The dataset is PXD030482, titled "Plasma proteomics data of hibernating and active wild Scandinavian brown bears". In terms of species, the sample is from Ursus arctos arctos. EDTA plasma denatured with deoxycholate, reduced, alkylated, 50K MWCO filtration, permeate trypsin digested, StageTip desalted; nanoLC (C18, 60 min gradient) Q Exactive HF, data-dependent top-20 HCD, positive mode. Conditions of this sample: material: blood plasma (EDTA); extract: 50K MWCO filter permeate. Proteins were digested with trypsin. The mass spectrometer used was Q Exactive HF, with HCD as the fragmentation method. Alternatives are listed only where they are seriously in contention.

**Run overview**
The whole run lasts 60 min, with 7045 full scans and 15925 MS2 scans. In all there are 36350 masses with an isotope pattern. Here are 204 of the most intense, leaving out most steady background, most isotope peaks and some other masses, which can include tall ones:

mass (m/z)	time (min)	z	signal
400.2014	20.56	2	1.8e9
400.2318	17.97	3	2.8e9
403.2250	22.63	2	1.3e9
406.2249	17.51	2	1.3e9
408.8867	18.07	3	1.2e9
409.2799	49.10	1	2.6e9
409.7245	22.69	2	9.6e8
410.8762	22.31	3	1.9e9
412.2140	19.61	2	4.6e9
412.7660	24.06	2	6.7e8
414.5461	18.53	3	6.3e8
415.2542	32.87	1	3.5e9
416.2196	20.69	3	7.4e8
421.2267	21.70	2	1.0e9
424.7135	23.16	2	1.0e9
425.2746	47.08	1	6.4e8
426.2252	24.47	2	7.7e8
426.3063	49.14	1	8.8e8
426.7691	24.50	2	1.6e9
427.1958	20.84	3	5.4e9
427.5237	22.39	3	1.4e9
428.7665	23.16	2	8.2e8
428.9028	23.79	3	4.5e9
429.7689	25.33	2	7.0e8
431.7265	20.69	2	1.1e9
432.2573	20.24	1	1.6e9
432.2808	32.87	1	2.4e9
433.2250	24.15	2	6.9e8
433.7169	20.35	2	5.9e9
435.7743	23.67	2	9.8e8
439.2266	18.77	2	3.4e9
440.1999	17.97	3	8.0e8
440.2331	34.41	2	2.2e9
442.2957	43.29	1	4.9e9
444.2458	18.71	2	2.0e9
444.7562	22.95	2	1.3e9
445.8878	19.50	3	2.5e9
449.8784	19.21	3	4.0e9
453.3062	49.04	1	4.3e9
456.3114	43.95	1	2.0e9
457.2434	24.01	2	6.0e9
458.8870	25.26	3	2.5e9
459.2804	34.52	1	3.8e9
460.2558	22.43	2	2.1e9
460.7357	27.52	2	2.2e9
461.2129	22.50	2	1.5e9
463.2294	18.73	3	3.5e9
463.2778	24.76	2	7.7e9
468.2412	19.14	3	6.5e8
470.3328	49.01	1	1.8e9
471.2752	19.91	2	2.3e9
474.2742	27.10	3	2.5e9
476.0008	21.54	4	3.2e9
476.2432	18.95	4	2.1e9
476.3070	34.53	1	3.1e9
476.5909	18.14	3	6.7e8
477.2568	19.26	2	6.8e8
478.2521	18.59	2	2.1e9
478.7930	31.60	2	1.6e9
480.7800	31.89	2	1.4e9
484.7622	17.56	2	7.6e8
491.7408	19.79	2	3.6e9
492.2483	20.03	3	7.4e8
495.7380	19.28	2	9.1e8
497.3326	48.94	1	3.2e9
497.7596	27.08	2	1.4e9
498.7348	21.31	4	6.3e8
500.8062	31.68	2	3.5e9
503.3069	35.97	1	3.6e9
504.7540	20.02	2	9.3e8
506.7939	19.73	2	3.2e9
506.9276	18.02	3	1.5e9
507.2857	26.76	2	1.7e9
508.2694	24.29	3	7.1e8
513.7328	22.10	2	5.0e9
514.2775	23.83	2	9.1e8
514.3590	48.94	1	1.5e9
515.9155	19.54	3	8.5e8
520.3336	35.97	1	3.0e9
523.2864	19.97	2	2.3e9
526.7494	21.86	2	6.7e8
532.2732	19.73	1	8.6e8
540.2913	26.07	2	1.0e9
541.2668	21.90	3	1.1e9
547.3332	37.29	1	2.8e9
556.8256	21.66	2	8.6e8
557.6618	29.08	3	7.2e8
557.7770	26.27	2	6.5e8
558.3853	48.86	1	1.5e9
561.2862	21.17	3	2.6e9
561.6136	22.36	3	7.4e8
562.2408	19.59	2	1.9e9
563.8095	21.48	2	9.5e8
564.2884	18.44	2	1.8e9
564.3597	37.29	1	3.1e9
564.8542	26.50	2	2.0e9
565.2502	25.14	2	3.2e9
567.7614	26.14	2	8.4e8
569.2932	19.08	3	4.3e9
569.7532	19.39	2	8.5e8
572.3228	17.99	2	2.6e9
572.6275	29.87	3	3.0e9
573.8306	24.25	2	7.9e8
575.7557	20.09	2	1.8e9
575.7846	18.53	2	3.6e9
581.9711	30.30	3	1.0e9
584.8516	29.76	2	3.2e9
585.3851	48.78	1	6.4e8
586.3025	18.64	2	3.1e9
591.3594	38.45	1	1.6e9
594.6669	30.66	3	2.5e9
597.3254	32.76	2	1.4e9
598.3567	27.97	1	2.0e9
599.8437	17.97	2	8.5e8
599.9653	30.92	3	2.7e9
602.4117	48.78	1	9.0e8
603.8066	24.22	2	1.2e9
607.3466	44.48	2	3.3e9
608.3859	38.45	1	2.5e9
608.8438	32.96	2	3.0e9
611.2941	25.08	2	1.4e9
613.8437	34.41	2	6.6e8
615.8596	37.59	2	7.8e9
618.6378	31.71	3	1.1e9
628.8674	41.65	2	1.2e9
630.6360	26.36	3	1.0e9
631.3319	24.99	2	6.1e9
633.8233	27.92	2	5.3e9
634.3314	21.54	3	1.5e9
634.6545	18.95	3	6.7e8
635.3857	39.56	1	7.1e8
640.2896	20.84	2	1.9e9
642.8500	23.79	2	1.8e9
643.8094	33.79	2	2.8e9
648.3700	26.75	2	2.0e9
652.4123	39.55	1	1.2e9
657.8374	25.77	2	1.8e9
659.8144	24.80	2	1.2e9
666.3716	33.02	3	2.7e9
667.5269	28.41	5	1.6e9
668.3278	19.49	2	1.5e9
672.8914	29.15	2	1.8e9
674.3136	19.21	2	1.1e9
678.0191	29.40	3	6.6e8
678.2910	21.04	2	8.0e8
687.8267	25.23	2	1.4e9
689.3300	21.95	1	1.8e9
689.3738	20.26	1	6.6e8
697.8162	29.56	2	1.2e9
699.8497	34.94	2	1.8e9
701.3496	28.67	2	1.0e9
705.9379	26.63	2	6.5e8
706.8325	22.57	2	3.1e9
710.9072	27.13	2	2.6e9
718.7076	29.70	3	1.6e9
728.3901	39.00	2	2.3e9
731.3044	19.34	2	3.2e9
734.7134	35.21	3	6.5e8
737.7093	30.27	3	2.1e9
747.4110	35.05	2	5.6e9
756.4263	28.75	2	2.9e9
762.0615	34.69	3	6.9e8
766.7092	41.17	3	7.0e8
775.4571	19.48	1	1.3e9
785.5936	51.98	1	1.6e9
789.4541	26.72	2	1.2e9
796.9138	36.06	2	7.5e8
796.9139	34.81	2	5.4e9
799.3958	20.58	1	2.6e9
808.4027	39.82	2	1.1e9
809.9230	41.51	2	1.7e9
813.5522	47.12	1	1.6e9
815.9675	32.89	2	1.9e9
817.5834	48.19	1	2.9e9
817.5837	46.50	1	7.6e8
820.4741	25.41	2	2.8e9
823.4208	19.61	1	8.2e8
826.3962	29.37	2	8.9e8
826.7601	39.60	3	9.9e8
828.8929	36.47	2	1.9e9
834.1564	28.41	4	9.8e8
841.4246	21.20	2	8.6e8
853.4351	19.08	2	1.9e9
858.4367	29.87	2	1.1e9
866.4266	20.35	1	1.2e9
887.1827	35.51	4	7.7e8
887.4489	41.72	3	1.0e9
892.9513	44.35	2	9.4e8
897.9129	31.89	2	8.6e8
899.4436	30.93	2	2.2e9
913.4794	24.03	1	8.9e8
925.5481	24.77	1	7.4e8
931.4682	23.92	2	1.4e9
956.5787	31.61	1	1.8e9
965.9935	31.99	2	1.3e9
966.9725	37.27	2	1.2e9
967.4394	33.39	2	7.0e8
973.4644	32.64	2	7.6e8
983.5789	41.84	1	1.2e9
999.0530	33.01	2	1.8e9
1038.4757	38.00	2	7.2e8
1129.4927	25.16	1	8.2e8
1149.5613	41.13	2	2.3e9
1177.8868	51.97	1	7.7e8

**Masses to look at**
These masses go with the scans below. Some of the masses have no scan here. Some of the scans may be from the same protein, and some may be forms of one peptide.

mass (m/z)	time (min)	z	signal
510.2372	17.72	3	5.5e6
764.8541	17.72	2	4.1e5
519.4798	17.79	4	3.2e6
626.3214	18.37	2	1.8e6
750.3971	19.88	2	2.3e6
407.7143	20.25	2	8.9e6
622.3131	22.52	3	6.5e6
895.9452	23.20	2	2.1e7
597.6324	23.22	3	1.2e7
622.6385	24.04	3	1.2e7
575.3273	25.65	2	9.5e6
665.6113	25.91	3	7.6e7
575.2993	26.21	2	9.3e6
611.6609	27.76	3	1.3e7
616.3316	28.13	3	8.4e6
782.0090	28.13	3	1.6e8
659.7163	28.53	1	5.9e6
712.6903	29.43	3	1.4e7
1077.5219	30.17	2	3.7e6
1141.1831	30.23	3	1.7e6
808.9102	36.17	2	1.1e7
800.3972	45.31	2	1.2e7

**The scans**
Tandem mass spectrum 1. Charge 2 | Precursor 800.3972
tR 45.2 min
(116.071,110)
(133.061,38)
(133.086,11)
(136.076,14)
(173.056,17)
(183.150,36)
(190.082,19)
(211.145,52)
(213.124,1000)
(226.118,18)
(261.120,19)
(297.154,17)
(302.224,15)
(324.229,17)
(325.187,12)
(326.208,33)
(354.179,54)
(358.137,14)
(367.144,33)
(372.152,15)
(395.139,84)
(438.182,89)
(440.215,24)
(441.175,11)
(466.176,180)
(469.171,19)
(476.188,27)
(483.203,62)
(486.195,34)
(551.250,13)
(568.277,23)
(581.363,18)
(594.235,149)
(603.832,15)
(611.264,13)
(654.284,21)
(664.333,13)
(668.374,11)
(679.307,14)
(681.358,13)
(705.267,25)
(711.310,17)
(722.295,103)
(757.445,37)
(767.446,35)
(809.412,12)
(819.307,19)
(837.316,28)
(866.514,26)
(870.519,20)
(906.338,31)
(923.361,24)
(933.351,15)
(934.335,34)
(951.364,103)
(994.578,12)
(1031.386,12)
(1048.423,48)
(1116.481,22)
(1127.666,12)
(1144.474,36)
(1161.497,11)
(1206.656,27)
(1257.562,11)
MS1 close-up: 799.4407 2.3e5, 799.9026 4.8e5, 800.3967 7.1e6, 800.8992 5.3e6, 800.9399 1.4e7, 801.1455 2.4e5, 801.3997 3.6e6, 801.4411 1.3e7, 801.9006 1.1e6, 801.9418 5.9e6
Assigned peaks: y1 116.071, y2 213.124, y3 326.208, b4 395.139, b5 466.176, b6 594.235, b7 722.295, b8 837.316, b9 951.364, b10 1048.423, b11 1161.497, b7-17 705.267, b8-18 819.307, b9-18 933.351, b9-17 934.335, b10-17 1031.386, b11-17 1144.474, b12-17 1257.562, a4 367.144, a5 438.182, int. PL-28 183.150, int. PL 211.145, int. GPA 226.118, int. PAQ 297.154, int. PLI 324.229, int. NPL 325.187, int. GPAQ 354.179, int. QDN 358.137, int. QQD 372.152, int. DNPL 440.215, int. QQDN 486.195, int. PAQQDN 654.284
ID: C(pyrocam)PGPAQQDNPLILPP 70%

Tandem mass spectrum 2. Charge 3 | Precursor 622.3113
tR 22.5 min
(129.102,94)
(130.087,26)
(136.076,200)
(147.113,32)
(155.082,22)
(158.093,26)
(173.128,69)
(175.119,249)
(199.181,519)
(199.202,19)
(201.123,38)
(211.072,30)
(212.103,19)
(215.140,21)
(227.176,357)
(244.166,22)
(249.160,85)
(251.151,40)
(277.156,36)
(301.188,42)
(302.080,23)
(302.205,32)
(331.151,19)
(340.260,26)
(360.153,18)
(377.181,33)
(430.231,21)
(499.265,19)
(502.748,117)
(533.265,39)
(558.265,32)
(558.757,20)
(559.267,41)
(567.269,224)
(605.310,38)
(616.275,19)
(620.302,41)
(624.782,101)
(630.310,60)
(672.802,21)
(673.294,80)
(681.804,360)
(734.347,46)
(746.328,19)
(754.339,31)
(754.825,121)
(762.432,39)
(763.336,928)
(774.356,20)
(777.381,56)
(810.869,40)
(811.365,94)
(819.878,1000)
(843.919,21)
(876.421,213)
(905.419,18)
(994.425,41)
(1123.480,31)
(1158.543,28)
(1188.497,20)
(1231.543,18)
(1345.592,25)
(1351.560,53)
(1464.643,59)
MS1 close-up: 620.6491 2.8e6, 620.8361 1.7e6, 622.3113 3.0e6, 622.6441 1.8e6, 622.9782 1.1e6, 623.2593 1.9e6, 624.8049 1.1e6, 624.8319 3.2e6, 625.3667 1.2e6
Assigned peaks: y1 175.119, y3 377.181, y5 533.265, y6 620.302, y7 734.347, y9^2+ 502.748, y10^2+ 567.269, y11^2+ 624.782, y12^2+ 681.804, y13^2+ 763.336, y14^2+ 819.878, y15^2+ 876.421, b2 227.176, b3 340.260, y1-17 158.093, y3-17 360.153, y10-18^2+ 558.265, y10-17^2+ 558.757, y11-17 1231.543, y11-17^2+ 616.275, y12-18^2+ 672.802, y12-17^2+ 673.294, y13-17^2+ 754.825, y14-18^2+ 810.869, y14-17^2+ 811.365, a2 199.181, int. IY-28 249.160, int. IY 277.156, immonium Y 136.076
ID: LLIYNDENRNSGVSDR 99%

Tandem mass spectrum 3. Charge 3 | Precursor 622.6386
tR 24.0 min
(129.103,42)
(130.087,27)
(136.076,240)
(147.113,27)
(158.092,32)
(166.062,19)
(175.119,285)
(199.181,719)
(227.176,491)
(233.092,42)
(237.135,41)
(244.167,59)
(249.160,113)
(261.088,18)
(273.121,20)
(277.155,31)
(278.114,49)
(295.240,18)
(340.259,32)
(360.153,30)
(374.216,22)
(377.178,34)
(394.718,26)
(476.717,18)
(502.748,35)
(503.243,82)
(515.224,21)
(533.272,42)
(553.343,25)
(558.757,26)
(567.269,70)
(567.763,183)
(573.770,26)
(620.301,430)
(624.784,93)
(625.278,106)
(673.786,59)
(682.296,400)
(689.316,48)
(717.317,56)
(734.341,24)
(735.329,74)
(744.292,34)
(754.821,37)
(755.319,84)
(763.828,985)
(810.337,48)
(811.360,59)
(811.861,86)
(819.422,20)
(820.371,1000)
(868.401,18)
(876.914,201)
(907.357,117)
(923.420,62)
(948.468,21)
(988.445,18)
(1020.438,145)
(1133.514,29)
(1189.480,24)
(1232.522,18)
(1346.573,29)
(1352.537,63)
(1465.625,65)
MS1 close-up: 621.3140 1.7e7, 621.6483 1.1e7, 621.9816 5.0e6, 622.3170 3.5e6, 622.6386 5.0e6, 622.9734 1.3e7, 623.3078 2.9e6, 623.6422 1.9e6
Against scan 2, this peptide measures about 0.98 Da heavier. Shared peaks include scan 2's b2, b3, y1, y3, y5 and y6. Shifted by that mass, divided by the ion's charge: scan 2's y7 to 735.329, y9^2+ to 503.243, y10^2+ to 567.763, y11^2+ to 625.278, y12^2+ to 682.296.
Assigned peaks: y1 175.119, y3 377.178, y5 533.272, y6 620.301, y7 735.329, y9^2+ 503.243, y10^2+ 567.763, y11^2+ 625.278, y12^2+ 682.296, y13^2+ 763.828, y14^2+ 820.371, y15^2+ 876.914, b2 227.176, b3 340.259, y1-17 158.092, y2-17 273.121, y3-17 360.153, y7-18 717.317, y9-17 988.445, y10-18^2+ 558.757, y11-17 1232.522, y12-17^2+ 673.786, y13-18^2+ 754.821, y13-17^2+ 755.319, y14-18^2+ 811.360, y14-17^2+ 811.861, y15-17^2+ 868.401, a2 199.181, int. IY-28 249.160, int. IY 277.155, int. YN 278.114, int. DENR 515.224, immonium Y 136.076
ID: LLIYNDENRN(deam)SGVSDR 95%

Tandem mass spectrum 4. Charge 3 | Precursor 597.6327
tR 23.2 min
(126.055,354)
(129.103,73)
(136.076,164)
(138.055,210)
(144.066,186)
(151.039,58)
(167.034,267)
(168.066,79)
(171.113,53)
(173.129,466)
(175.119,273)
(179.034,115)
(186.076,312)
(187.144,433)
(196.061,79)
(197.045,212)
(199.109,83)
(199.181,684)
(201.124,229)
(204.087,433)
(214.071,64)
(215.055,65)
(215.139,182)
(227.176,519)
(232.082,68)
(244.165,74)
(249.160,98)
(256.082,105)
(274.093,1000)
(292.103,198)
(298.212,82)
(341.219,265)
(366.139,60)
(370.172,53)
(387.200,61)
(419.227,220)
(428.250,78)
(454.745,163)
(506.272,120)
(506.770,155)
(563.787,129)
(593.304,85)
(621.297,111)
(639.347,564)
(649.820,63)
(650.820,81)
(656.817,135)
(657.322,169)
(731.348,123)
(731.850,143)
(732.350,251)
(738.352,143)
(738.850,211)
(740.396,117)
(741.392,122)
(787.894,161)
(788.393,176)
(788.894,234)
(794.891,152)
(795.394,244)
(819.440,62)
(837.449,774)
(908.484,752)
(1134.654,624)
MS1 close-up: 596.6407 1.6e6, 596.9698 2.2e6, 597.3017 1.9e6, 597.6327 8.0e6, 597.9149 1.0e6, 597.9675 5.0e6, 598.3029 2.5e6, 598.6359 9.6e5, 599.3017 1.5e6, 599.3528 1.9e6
Assigned peaks: y2 244.165, y3 341.219, y3^2+ 171.113, y4 428.250, y6 639.347, y7 740.396, y8 837.449, y8^2+ 419.227, y9 908.484, y9^2+ 454.745, b2 227.176, b3 298.212, y1-18 129.103, y8-18 819.440, a2 199.181, oxonium HexNAc fragment 138.055, oxonium HexNAc fragment 144.066, oxonium HexNAc-2H2O 168.066, oxonium HexNAc-H2O 186.076, oxonium HexNAc 204.087, oxonium NeuAc-H2O 274.093, oxonium NeuAc 292.103, oxonium HexHexNAc 366.139, Y0 1134.654, int. PT 199.109
ID: IIAPTPNSPPK and O-linked sugar of composition HexNAc1Hex1NeuAc1 (+656.228 Da), position not fixed by the fragments 90%

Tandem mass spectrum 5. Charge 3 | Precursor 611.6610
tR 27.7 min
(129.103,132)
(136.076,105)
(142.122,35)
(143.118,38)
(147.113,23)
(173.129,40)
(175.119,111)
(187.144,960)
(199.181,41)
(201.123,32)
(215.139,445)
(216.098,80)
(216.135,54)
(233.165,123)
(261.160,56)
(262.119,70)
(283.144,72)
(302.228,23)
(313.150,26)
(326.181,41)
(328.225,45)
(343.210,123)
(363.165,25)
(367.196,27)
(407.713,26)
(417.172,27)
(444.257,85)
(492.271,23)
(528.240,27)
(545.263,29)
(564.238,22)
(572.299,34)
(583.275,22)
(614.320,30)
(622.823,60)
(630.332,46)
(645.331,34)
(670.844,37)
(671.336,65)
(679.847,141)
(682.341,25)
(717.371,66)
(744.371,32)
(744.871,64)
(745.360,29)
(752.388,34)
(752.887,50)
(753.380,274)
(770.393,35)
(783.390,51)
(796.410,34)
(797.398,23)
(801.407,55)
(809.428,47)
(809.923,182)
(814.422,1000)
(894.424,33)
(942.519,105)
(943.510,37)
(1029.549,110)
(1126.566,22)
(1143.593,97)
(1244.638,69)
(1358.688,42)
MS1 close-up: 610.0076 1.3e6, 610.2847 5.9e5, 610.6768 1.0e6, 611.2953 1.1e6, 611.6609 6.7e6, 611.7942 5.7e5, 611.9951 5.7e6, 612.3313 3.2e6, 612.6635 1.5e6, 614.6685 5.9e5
Assigned peaks: y1 175.119, y3 343.210, y4 444.257, y5 630.332, y6 717.371, y7 814.422, y7^2+ 407.713, y8 942.519, y9 1029.549, y10 1143.593, y10^2+ 572.299, y11 1244.638, y11^2+ 622.823, y12 1358.688, y12^2+ 679.847, y13^2+ 753.380, y14^2+ 809.923, b2 215.139, b3 328.225, y3-17 326.181, y7-18 796.410, y7-17 797.398, y10-17 1126.566, y12-18^2+ 670.844, y12-17^2+ 671.336, y13-18^2+ 744.371, y13-17^2+ 744.871, y14-17^2+ 801.407, a2 187.144, int. NT 216.098, int. SK 216.135, int. IF-28 233.165, int. IF 261.160, int. FN 262.119, int. FNT 363.165, int. NTNS 417.172
ID: TLIFNTNSKPSWTPAR 99%

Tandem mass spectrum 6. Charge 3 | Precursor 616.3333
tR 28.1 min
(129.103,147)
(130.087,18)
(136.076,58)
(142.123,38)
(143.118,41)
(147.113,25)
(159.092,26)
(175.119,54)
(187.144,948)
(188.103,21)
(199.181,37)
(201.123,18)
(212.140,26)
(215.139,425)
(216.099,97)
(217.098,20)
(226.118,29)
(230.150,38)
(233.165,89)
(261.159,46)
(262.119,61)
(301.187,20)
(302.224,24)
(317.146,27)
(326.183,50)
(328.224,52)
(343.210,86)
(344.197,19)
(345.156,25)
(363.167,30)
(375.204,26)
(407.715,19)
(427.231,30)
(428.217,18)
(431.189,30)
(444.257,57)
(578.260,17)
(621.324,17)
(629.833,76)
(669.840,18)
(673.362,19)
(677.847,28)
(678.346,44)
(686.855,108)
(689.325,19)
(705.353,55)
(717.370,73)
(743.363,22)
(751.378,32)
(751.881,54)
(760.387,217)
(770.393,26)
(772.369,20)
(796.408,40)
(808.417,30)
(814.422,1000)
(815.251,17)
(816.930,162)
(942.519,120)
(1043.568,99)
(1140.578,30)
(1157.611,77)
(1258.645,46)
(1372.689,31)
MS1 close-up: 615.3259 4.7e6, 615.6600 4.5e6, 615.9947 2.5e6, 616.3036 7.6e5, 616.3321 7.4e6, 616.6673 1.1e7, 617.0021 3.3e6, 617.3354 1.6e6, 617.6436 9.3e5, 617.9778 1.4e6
Relative to scan 5, the neutral mass is about 14.02 Da heavier. Shared peaks include scan 5's b2, b3, y1, y3, y4, y6, y7 and y7^2+. Shifted by that mass, divided by the ion's charge: that scan's y9 to 1043.568, y10 to 1157.611, y11^2+ to 629.833, y12 to 1372.689, y12^2+ to 686.855.
Assigned peaks: y1 175.119, y3 343.210, y4 444.257, y6 717.370, y7 814.422, y7^2+ 407.715, y9 1043.568, y10 1157.611, y11^2+ 629.833, y12 1372.689, y12^2+ 686.855, y13^2+ 760.387, y14^2+ 816.930, b2 215.139, b3 328.224, y3-17 326.183, y4-17 427.231, y7-18 796.408, y10-17 1140.578, y11-17^2+ 621.324, y12-18^2+ 677.847, y12-17^2+ 678.346, y13-18^2+ 751.378, y13-17^2+ 751.881, y14-17^2+ 808.417, b6-17 673.362, a2 187.144, int. NT-28 188.103, int. SK(me)-18 212.140, int. NT 216.099, int. SK(me) 230.150, int. IF-28 233.165, int. IF 261.159, int. FN 262.119, int. FNT-18 345.156, int. FNT 363.167, int. IFN 375.204, immonium W 159.092
ID: TLIFNTNSK(me)PSWTPAR 60%

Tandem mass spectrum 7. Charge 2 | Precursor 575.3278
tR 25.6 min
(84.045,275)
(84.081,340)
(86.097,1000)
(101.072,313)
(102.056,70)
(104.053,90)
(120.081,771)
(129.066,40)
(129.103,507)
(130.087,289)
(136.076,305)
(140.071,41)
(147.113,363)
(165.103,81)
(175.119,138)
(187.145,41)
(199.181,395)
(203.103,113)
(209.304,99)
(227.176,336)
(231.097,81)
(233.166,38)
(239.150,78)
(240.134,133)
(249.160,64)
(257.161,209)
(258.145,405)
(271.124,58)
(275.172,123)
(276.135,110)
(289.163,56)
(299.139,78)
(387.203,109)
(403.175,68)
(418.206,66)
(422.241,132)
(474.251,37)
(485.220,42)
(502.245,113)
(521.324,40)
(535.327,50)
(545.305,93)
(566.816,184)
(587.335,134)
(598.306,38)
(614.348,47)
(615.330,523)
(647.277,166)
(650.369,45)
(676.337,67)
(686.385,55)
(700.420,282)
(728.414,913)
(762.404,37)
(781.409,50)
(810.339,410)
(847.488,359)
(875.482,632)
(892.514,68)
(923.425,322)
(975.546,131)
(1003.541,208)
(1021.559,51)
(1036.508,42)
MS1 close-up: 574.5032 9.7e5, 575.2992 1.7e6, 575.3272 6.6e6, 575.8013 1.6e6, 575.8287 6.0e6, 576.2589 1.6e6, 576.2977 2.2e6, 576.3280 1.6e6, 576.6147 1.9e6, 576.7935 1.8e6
Assigned peaks: y1 147.113, y2 275.172, y3 422.241, y4 535.327, b3 403.175, b4 502.245, b5 615.330, b6 728.414, b7 875.482, b8 1003.541, y1-18 129.103, y1-17 130.087, y2-18 257.161, y2-17 258.145, b2-17 271.124, b4-17 485.220, b5-17 598.306, a4 474.251, a5 587.335, a6 700.420, a7 847.488, a8 975.546, p-17^2+ 566.816, int. FQ 276.135, immonium Q-17 84.045, immonium K-17 84.081, immonium L/I 86.097, immonium Q 101.072, immonium M 104.053, immonium F 120.081
ID: MRDVILFQK 99%
Apparently also in the isolation window: LLIYNDENR (2+, m/z 575.30): y1 175.119, b2 227.176, y2 289.163, y3 418.206, y5 647.277, y6 810.339, y7 923.425, y8 1036.508

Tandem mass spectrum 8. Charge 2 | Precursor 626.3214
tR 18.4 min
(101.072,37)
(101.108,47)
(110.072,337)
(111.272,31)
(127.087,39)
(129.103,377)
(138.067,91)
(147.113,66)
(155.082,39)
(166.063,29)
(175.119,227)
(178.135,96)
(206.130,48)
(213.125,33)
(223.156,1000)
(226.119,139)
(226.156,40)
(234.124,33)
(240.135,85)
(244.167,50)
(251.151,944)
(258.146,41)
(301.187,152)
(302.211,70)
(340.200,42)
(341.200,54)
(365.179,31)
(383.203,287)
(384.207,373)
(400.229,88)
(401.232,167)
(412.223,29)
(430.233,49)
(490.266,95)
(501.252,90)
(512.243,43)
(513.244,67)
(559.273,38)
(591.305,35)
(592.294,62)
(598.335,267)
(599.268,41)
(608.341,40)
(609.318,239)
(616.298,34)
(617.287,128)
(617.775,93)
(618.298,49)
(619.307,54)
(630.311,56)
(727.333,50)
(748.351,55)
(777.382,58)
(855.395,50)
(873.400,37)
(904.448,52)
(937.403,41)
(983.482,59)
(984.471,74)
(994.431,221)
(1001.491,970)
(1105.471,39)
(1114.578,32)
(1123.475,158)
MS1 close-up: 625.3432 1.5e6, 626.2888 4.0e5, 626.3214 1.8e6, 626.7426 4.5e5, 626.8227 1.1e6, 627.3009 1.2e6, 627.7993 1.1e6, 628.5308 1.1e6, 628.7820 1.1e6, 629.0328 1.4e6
Assigned peaks: y1 147.113, y4 490.266, y5 619.307, y6 748.351, y8 904.448, y9 1001.491, y9^2+ 501.252, y10 1114.578, b2 251.151, y1-18 129.103, y2-17 258.146, y9-18 983.482, y9-17 984.471, a2 223.156, int. PG-28 127.087, int. PG 155.082, int. PGVEES 599.268, immonium Q 101.072, immonium K 101.108, immonium H 110.072
ID: HLPGVEESQQK 99%

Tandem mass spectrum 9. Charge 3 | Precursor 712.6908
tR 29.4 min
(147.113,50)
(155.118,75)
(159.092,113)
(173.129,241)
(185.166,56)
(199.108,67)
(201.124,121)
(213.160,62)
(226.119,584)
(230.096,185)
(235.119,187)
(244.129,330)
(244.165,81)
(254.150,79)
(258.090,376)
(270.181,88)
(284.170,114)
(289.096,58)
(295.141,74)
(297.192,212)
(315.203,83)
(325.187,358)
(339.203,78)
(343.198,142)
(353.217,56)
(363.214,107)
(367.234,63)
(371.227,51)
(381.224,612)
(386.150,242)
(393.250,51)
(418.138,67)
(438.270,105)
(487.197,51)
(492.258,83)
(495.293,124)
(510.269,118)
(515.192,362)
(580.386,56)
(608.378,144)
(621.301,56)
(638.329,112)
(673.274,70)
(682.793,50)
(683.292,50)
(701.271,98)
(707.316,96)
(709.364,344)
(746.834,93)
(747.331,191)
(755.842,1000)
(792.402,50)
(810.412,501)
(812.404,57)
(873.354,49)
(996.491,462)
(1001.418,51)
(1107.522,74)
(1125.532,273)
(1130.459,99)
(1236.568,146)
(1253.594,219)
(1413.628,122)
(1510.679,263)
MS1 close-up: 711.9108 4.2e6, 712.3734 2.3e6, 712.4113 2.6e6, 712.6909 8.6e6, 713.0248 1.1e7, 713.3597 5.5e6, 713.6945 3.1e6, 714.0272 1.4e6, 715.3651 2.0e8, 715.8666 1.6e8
Assigned peaks: y1 147.113, y2 284.170, y3 381.224, y4 510.269, y5 638.329, y6 709.364, y7 810.412, y8 996.491, y9 1125.532, y10 1253.594, y11 1413.628, y11^2+ 707.316, y12 1510.679, y12^2+ 755.842, b3 244.129, b4 343.198, y3-18 363.214, y4-18 492.258, y5-17 621.301, y7-18 792.402, y9-18 1107.522, y10-17 1236.568, y12-18^2+ 746.834, y12-17^2+ 747.331, b3-18 226.119, b4-18 325.187, b5-18 438.270, b6-18 495.293, b7-18 608.378, a4 315.203, int. TV-28 173.129, int. VL-28 185.166, int. TV 201.124, int. VL 213.160, int. PC(cam)-28 230.096, int. PH 235.119, int. PC(cam) 258.090, int. VLG 270.181, int. C(cam)Q 289.096, int. TVLG 371.227, int. PC(cam)Q 386.150, int. C(cam)QE 418.138, int. PC(cam)QE 515.192, int. PC(cam)QEW 701.271, immonium W 159.092
ID: AATVLGIPC(cam)QEWTAQEPHK 99%

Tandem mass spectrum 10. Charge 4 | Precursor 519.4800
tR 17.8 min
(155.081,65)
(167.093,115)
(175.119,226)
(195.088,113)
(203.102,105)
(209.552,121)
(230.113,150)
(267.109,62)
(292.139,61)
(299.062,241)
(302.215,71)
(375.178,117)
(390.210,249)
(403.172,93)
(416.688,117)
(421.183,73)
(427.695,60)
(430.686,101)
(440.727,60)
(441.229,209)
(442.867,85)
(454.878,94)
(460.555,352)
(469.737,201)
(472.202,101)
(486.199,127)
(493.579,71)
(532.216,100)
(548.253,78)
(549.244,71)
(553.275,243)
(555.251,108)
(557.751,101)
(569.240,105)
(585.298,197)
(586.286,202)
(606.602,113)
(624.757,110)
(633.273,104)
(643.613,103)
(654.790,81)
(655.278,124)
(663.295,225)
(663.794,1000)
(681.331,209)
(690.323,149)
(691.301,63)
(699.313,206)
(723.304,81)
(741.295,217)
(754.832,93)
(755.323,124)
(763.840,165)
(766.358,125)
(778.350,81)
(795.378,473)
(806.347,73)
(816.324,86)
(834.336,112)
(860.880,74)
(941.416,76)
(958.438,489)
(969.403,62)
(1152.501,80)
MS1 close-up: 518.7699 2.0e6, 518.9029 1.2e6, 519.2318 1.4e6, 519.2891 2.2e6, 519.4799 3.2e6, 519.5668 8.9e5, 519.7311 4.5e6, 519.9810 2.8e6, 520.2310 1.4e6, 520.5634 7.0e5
Assigned peaks: y1 175.119, y3 390.210, y4 553.275, y5 681.331, y6 795.378, y7 958.438, y8^2+ 548.253, y12^2+ 699.313, y13^2+ 763.840, y14^3+ 555.251, y15^2+ 860.880, y16^3+ 606.602, b6 549.244, y6-17 778.350, y7-17 941.416, y13-18^2+ 754.832, y13-17^2+ 755.323, b16-18^2+ 834.336, a3 230.113, int. PGH 292.139, int. EPGH 421.183, int. YNQY 569.240
ID: GAEPGHEGSTGHYNQYSQR 99%

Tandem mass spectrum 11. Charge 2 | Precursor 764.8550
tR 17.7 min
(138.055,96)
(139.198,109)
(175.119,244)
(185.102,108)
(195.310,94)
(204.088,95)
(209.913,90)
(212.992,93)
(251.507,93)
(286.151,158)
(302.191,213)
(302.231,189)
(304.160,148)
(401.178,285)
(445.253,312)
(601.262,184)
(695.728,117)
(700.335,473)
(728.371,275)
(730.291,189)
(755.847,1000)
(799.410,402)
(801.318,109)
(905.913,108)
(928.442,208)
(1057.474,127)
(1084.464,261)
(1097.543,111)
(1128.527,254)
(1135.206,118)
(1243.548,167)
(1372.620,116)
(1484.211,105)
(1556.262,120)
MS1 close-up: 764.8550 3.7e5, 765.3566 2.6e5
Assigned peaks: y1 175.119, y5 445.253, y8 728.371, y9 799.410, y10 928.442, y11 1057.474, y12 1128.527, y13 1243.548, y14^2+ 700.335, b2 286.151, b3 401.178, b5 601.262, b6 730.291, b10 1084.464, p-18^2+ 755.847
ID: ERDAEEAGPEAGAAR 99%

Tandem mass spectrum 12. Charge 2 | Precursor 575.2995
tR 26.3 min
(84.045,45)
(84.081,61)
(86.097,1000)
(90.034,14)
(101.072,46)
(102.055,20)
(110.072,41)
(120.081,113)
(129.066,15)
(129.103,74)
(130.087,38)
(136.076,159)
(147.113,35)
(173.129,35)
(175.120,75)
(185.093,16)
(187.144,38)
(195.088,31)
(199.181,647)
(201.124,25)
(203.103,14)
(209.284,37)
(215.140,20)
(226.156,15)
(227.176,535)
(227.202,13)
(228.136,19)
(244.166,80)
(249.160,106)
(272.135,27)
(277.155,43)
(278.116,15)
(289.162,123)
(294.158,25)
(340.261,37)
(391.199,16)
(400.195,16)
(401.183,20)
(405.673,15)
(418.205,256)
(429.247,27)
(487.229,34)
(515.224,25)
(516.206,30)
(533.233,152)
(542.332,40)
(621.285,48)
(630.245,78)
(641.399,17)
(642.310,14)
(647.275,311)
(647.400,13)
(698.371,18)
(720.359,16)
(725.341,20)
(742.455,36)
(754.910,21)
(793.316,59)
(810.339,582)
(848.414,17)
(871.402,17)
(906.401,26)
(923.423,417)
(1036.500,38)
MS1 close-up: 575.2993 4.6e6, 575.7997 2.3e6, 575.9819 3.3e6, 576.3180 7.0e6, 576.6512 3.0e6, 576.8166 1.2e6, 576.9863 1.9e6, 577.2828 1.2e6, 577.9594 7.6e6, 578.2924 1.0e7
Relative to scan 2, the neutral mass is about 715.33 Da lighter. Shared peaks include scan 2's b2, b3 and y1. Shifted by that mass, divided by the ion's charge: scan 2's y13^2+ to 405.673 (y6^2+ here).
Assigned peaks: y1 175.120, y2 289.162, y3 418.205, y4 533.233, y5 647.275, y6 810.339, y6^2+ 405.673, y7 923.423, y8 1036.500, b2 227.176, b3 340.261, y2-17 272.135, y3-18 400.195, y3-17 401.183, y4-18 515.224, y4-17 516.206, y5-17 630.245, y6-17 793.316, y7-17 906.401, a2 199.181, int. IY-28 249.160, int. IY 277.155, int. YN 278.116, int. IYN 391.199, immonium E-18 84.045, immonium L/I 86.097, immonium E 102.055, immonium Y 136.076
ID: LLIYNDENR 99%

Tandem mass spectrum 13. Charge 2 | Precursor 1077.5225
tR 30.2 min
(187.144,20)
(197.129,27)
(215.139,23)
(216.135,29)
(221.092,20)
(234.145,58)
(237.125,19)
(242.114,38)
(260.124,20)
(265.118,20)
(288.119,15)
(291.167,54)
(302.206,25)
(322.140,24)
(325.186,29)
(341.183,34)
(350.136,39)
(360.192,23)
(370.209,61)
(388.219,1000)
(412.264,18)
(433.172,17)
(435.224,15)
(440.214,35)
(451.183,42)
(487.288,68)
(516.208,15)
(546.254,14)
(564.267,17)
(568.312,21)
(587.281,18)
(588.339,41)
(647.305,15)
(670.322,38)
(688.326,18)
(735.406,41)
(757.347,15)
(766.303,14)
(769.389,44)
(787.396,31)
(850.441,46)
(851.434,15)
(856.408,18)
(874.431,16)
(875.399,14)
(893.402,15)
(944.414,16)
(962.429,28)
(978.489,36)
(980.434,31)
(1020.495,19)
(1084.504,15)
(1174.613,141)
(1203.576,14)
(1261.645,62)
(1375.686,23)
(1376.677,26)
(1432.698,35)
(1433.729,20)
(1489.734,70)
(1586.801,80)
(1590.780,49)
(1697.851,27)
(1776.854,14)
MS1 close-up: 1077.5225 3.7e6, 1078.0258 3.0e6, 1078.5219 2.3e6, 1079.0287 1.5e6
Assigned peaks: y2 234.145, y3 291.167, y4 388.219, y5 487.288, y6 588.339, y7 735.406, y9 978.489, y11 1174.613, y12 1261.645, y13 1375.686, y14 1432.698, y15 1489.734, y16 1590.780, y18 1776.854, b2 215.139, b4 435.224, b5 564.267, b9 893.402, b10 980.434, y2-18 216.135, y4-18 370.209, b2-18 197.129, b3-18 360.192, b5-18 546.254, b6-18 647.305, b9-18 875.399, b10-18 962.429, a2 187.144, int. YG 221.092, int. TY-28 237.125, int. PGS 242.114, int. TY 265.118, int. GET 288.119, int. TYG 322.140, int. PVQ 325.186, int. YGE 350.136, int. PVQD 440.214, int. TYGE 451.183, int. PVQDF 587.281, int. PVQDFT 688.326
ID: ITYGETGGNSPVQDFTVPGSK 99%
Apparently also in the isolation window: SPVGVQPILNEHTFC(cam)AGLSK (2+, m/z 1077.56): b4 341.183, b6 568.312, y9 1020.495, y14 1586.801

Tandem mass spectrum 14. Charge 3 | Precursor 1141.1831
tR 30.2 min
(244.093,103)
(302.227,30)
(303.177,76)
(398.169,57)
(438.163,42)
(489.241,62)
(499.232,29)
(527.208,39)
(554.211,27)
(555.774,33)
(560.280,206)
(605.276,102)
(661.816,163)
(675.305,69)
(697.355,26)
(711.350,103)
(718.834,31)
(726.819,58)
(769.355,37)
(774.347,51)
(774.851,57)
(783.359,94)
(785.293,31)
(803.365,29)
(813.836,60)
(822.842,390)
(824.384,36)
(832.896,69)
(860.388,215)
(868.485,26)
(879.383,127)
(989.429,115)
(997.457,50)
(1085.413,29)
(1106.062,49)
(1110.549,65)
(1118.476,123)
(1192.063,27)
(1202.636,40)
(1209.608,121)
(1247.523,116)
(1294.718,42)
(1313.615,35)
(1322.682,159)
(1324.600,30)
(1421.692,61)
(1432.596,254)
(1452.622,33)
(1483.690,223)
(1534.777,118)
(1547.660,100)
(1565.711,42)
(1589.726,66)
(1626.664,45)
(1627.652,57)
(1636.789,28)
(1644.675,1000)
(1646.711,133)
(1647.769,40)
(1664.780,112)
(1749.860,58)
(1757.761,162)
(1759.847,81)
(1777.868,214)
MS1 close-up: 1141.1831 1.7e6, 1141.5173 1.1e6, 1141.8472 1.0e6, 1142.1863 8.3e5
Assigned peaks: y3 303.177, y5 489.241, y6 560.280, y7 675.305, y8 803.365, y9 860.388, y10 989.429, y11 1118.476, y12 1247.523, y14 1432.596, y16 1644.675, y16^2+ 822.842, y17 1757.761, y17^2+ 879.383, y22^2+ 1192.063, y27^2+ 1483.690, y29^2+ 1589.726, b2 244.093, b12 1452.622, b12^2+ 726.819, b13 1565.711, b13^2+ 783.359, b14 1664.780, b14^2+ 832.896, b15 1777.868, y16-18 1626.664, y16-17 1627.652, y16-18^2+ 813.836, b4-18 438.163, b13-18^2+ 774.347, b13-17^2+ 774.851, b14-17^2+ 824.384, b15-18 1759.847, a14 1636.789, a15 1749.860, int. PDGQ 398.169, int. PDGQE 527.208, int. PDPED 554.211
ID: ENPDPEDLEREQLVIPDGQEEEGQDAGEAGR 99%

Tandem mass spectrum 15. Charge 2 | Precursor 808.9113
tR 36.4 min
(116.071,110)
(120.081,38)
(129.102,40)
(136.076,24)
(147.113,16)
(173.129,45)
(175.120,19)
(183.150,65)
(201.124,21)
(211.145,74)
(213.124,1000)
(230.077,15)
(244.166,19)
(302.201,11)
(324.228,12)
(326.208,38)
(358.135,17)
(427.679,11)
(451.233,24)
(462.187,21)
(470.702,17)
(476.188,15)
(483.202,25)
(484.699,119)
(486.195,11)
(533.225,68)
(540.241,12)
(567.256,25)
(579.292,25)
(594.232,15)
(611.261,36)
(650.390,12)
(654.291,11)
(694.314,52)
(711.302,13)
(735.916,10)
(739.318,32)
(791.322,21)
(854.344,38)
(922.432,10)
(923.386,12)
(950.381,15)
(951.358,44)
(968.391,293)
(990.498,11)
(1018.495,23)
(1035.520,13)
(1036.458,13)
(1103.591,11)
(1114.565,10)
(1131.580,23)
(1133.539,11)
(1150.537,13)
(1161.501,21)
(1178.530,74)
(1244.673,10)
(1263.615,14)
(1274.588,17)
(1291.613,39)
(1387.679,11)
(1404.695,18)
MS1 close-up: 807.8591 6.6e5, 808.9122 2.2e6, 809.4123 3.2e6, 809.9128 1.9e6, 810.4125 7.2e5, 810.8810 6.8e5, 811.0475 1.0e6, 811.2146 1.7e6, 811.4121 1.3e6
Assigned peaks: y1 116.071, y2 213.124, y3 326.208, b5 483.202, b6 611.261, b7 739.318, b8 854.344, b9 968.391, b11 1178.530, b12 1291.613, b13 1404.695, b6-17 594.232, b9-18 950.381, b9-17 951.358, b11-17 1161.501, b12-17 1274.588, b13-17 1387.679, a11 1150.537, a12 1263.615, int. PL-28 183.150, int. PL 211.145, int. DN 230.077, int. PLI 324.228, int. QDN 358.135, int. PGPAQ 451.233, int. QQDN 486.195, int. PAQQD 540.241, int. PGPAQQ 579.292
ID: C(cam)PGPAQQDNPLILPP 99%

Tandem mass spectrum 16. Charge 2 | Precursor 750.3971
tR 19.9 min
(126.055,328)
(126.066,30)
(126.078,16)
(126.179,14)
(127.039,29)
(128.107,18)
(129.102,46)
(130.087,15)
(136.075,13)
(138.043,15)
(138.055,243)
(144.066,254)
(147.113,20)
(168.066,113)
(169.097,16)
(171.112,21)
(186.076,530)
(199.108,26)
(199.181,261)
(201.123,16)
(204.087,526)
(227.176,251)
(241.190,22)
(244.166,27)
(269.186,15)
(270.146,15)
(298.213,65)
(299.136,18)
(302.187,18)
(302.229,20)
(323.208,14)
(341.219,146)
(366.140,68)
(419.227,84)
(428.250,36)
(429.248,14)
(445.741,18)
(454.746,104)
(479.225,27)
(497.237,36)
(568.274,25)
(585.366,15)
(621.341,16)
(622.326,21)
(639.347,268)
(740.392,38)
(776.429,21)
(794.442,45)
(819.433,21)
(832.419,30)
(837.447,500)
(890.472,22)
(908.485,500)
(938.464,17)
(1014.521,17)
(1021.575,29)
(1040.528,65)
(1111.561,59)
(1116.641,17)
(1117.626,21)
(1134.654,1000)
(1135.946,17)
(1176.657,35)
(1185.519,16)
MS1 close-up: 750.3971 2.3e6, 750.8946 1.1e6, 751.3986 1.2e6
Assigned peaks: y1 147.113, y2 244.166, y3 341.219, y4 428.250, y6 639.347, y7 740.392, y8 837.447, y8^2+ 419.227, y9 908.485, y9^2+ 454.746, y10 1021.575, b2 227.176, b3 298.213, b8 794.442, y1-18 129.102, y1-17 130.087, y3-18 323.208, y6-18 621.341, y6-17 622.326, y8-18 819.433, y9-18 890.472, y9-18^2+ 445.741, b8-18 776.429, a2 199.181, oxonium HexNAc fragment 138.055, oxonium HexNAc fragment 144.066, oxonium HexNAc-2H2O 168.066, oxonium HexNAc-H2O 186.076, oxonium HexNAc 204.087, oxonium HexHexNAc 366.140, Y0 1134.654, int. AP 169.097, int. PT-28 171.112, int. PT 199.108, int. APT 270.146, int. PNS 299.136, int. PTPNS 497.237
ID: IIAPTPNSPPK with O-linked sugar of composition HexNAc1Hex1 (+365.132 Da); the site is not settled 90%

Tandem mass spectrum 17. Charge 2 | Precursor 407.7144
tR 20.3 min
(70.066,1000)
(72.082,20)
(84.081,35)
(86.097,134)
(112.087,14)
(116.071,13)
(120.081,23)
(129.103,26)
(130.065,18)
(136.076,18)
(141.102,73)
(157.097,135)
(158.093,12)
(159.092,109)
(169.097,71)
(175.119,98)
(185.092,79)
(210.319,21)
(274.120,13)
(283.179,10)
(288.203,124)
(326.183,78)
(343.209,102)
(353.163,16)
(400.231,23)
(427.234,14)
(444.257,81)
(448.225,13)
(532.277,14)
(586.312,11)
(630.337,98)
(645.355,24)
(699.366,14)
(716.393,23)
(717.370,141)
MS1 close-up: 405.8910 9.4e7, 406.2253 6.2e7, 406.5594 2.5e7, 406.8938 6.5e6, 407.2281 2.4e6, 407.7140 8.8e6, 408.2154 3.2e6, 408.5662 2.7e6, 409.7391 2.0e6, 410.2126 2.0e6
Compared with scan 5, the neutral mass is about 1018.55 Da lighter. The peaks in common include that scan's y1, y3, y4, y5 and y6.
Assigned peaks: y1 175.119, y3 343.209, y4 444.257, y5 630.337, y6 717.370, b2 185.092, y1-17 158.093, y3-17 326.183, y4-17 427.234, b3-18 353.163, a2 157.097, int. PA-28 141.102, int. PA 169.097, int. SW 274.120, immonium P 70.066, immonium R-17 112.087, immonium W 159.092
ID: PSWTPAR 99%

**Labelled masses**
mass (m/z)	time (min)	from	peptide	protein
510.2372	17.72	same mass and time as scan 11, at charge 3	ERDAEEAGPEAGAAR	GOLM1
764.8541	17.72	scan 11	ERDAEEAGPEAGAAR	GOLM1
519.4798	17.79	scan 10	GAEPGHEGSTGHYNQYSQR	FN1
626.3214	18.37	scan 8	HLPGVEESQQK	FETUB
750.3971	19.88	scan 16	IIAPTPNSPPK with O-linked sugar of composition HexNAc1Hex1 (+365.132 Da) (unlocalised)	FETUB
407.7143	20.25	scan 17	PSWTPAR	Ig-like domain-containing protein (A0A452R730)
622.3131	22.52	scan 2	LLIYNDENRNSGVSDR	Ig-like domain-containing protein (A0A452QJG8)
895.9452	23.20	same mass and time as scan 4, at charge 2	IIAPTPNSPPK with O-linked sugar of composition HexNAc1Hex1NeuAc1 (+656.228 Da) (unlocalised)	FETUB
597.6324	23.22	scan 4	IIAPTPNSPPK with O-linked sugar of composition HexNAc1Hex1NeuAc1 (+656.228 Da) (unlocalised)	FETUB
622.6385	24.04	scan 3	LLIYNDENRN(deam)SGVSDR	Ig-like domain-containing protein (A0A452QJG8)
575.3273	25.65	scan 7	MRDVILFQK	PLG
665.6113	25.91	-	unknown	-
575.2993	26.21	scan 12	LLIYNDENR	Ig-like domain-containing protein (A0A452QJG8)
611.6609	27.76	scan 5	TLIFNTNSKPSWTPAR	Ig-like domain-containing protein (A0A452R730)
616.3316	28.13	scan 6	TLIFNTNSK(me)PSWTPAR (uncertain)	Ig-like domain-containing protein (A0A452R730), if the peptide is right
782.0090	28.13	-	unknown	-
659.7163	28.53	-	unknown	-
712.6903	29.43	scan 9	AATVLGIPC(cam)QEWTAQEPHK	PLG
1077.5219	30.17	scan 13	ITYGETGGNSPVQDFTVPGSK	FN1
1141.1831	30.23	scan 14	ENPDPEDLEREQLVIPDGQEEEGQDAGEAGR	GOLM1
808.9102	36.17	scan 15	C(cam)PGPAQQDNPLILPP	FETUB
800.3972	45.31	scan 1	C(pyrocam)PGPAQQDNPLILPP (uncertain)	FETUB, if the peptide is right

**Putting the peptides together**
- Scans 2, 3 and 12: 2 peptides of Ig-like domain-containing protein (A0A452QJG8, Ursus americanus). These scans cover residues 72-87 of its 221 residues.
- Scans 4, 8, 15 and 16: 3 peptides of Fetuin B (FETUB, A0A452RLE8, Ursus americanus). These scans cover residues 276-297 and 372-386 of its 386 residues. Scan 1 may belong here too.
- Scans 5 and 17: 2 peptides of Ig-like domain-containing protein (A0A452R730, Ursus americanus). These scans cover residues 48-63 of its 104 residues. Scan 6 may belong here too.
- Scans 7 and 9: 2 peptides of Plasminogen (PLG, A0A452U5Q3, Ursus maritimus). These scans cover residues 88-96 and 496-514 of its 812 residues.
- Scans 10 and 13: 2 peptides of Fibronectin (FN1, A0A452SY29, Ursus maritimus). These scans cover residues 1571-1591 and 2428-2446 of its 2476 residues.
- Scans 11 and 14: 2 peptides of Golgi membrane protein 1 isoform X1 (GOLM1, A0A8M1F238, Ursus maritimus). These scans cover residues 280-294 and 308-338 of its 399 residues.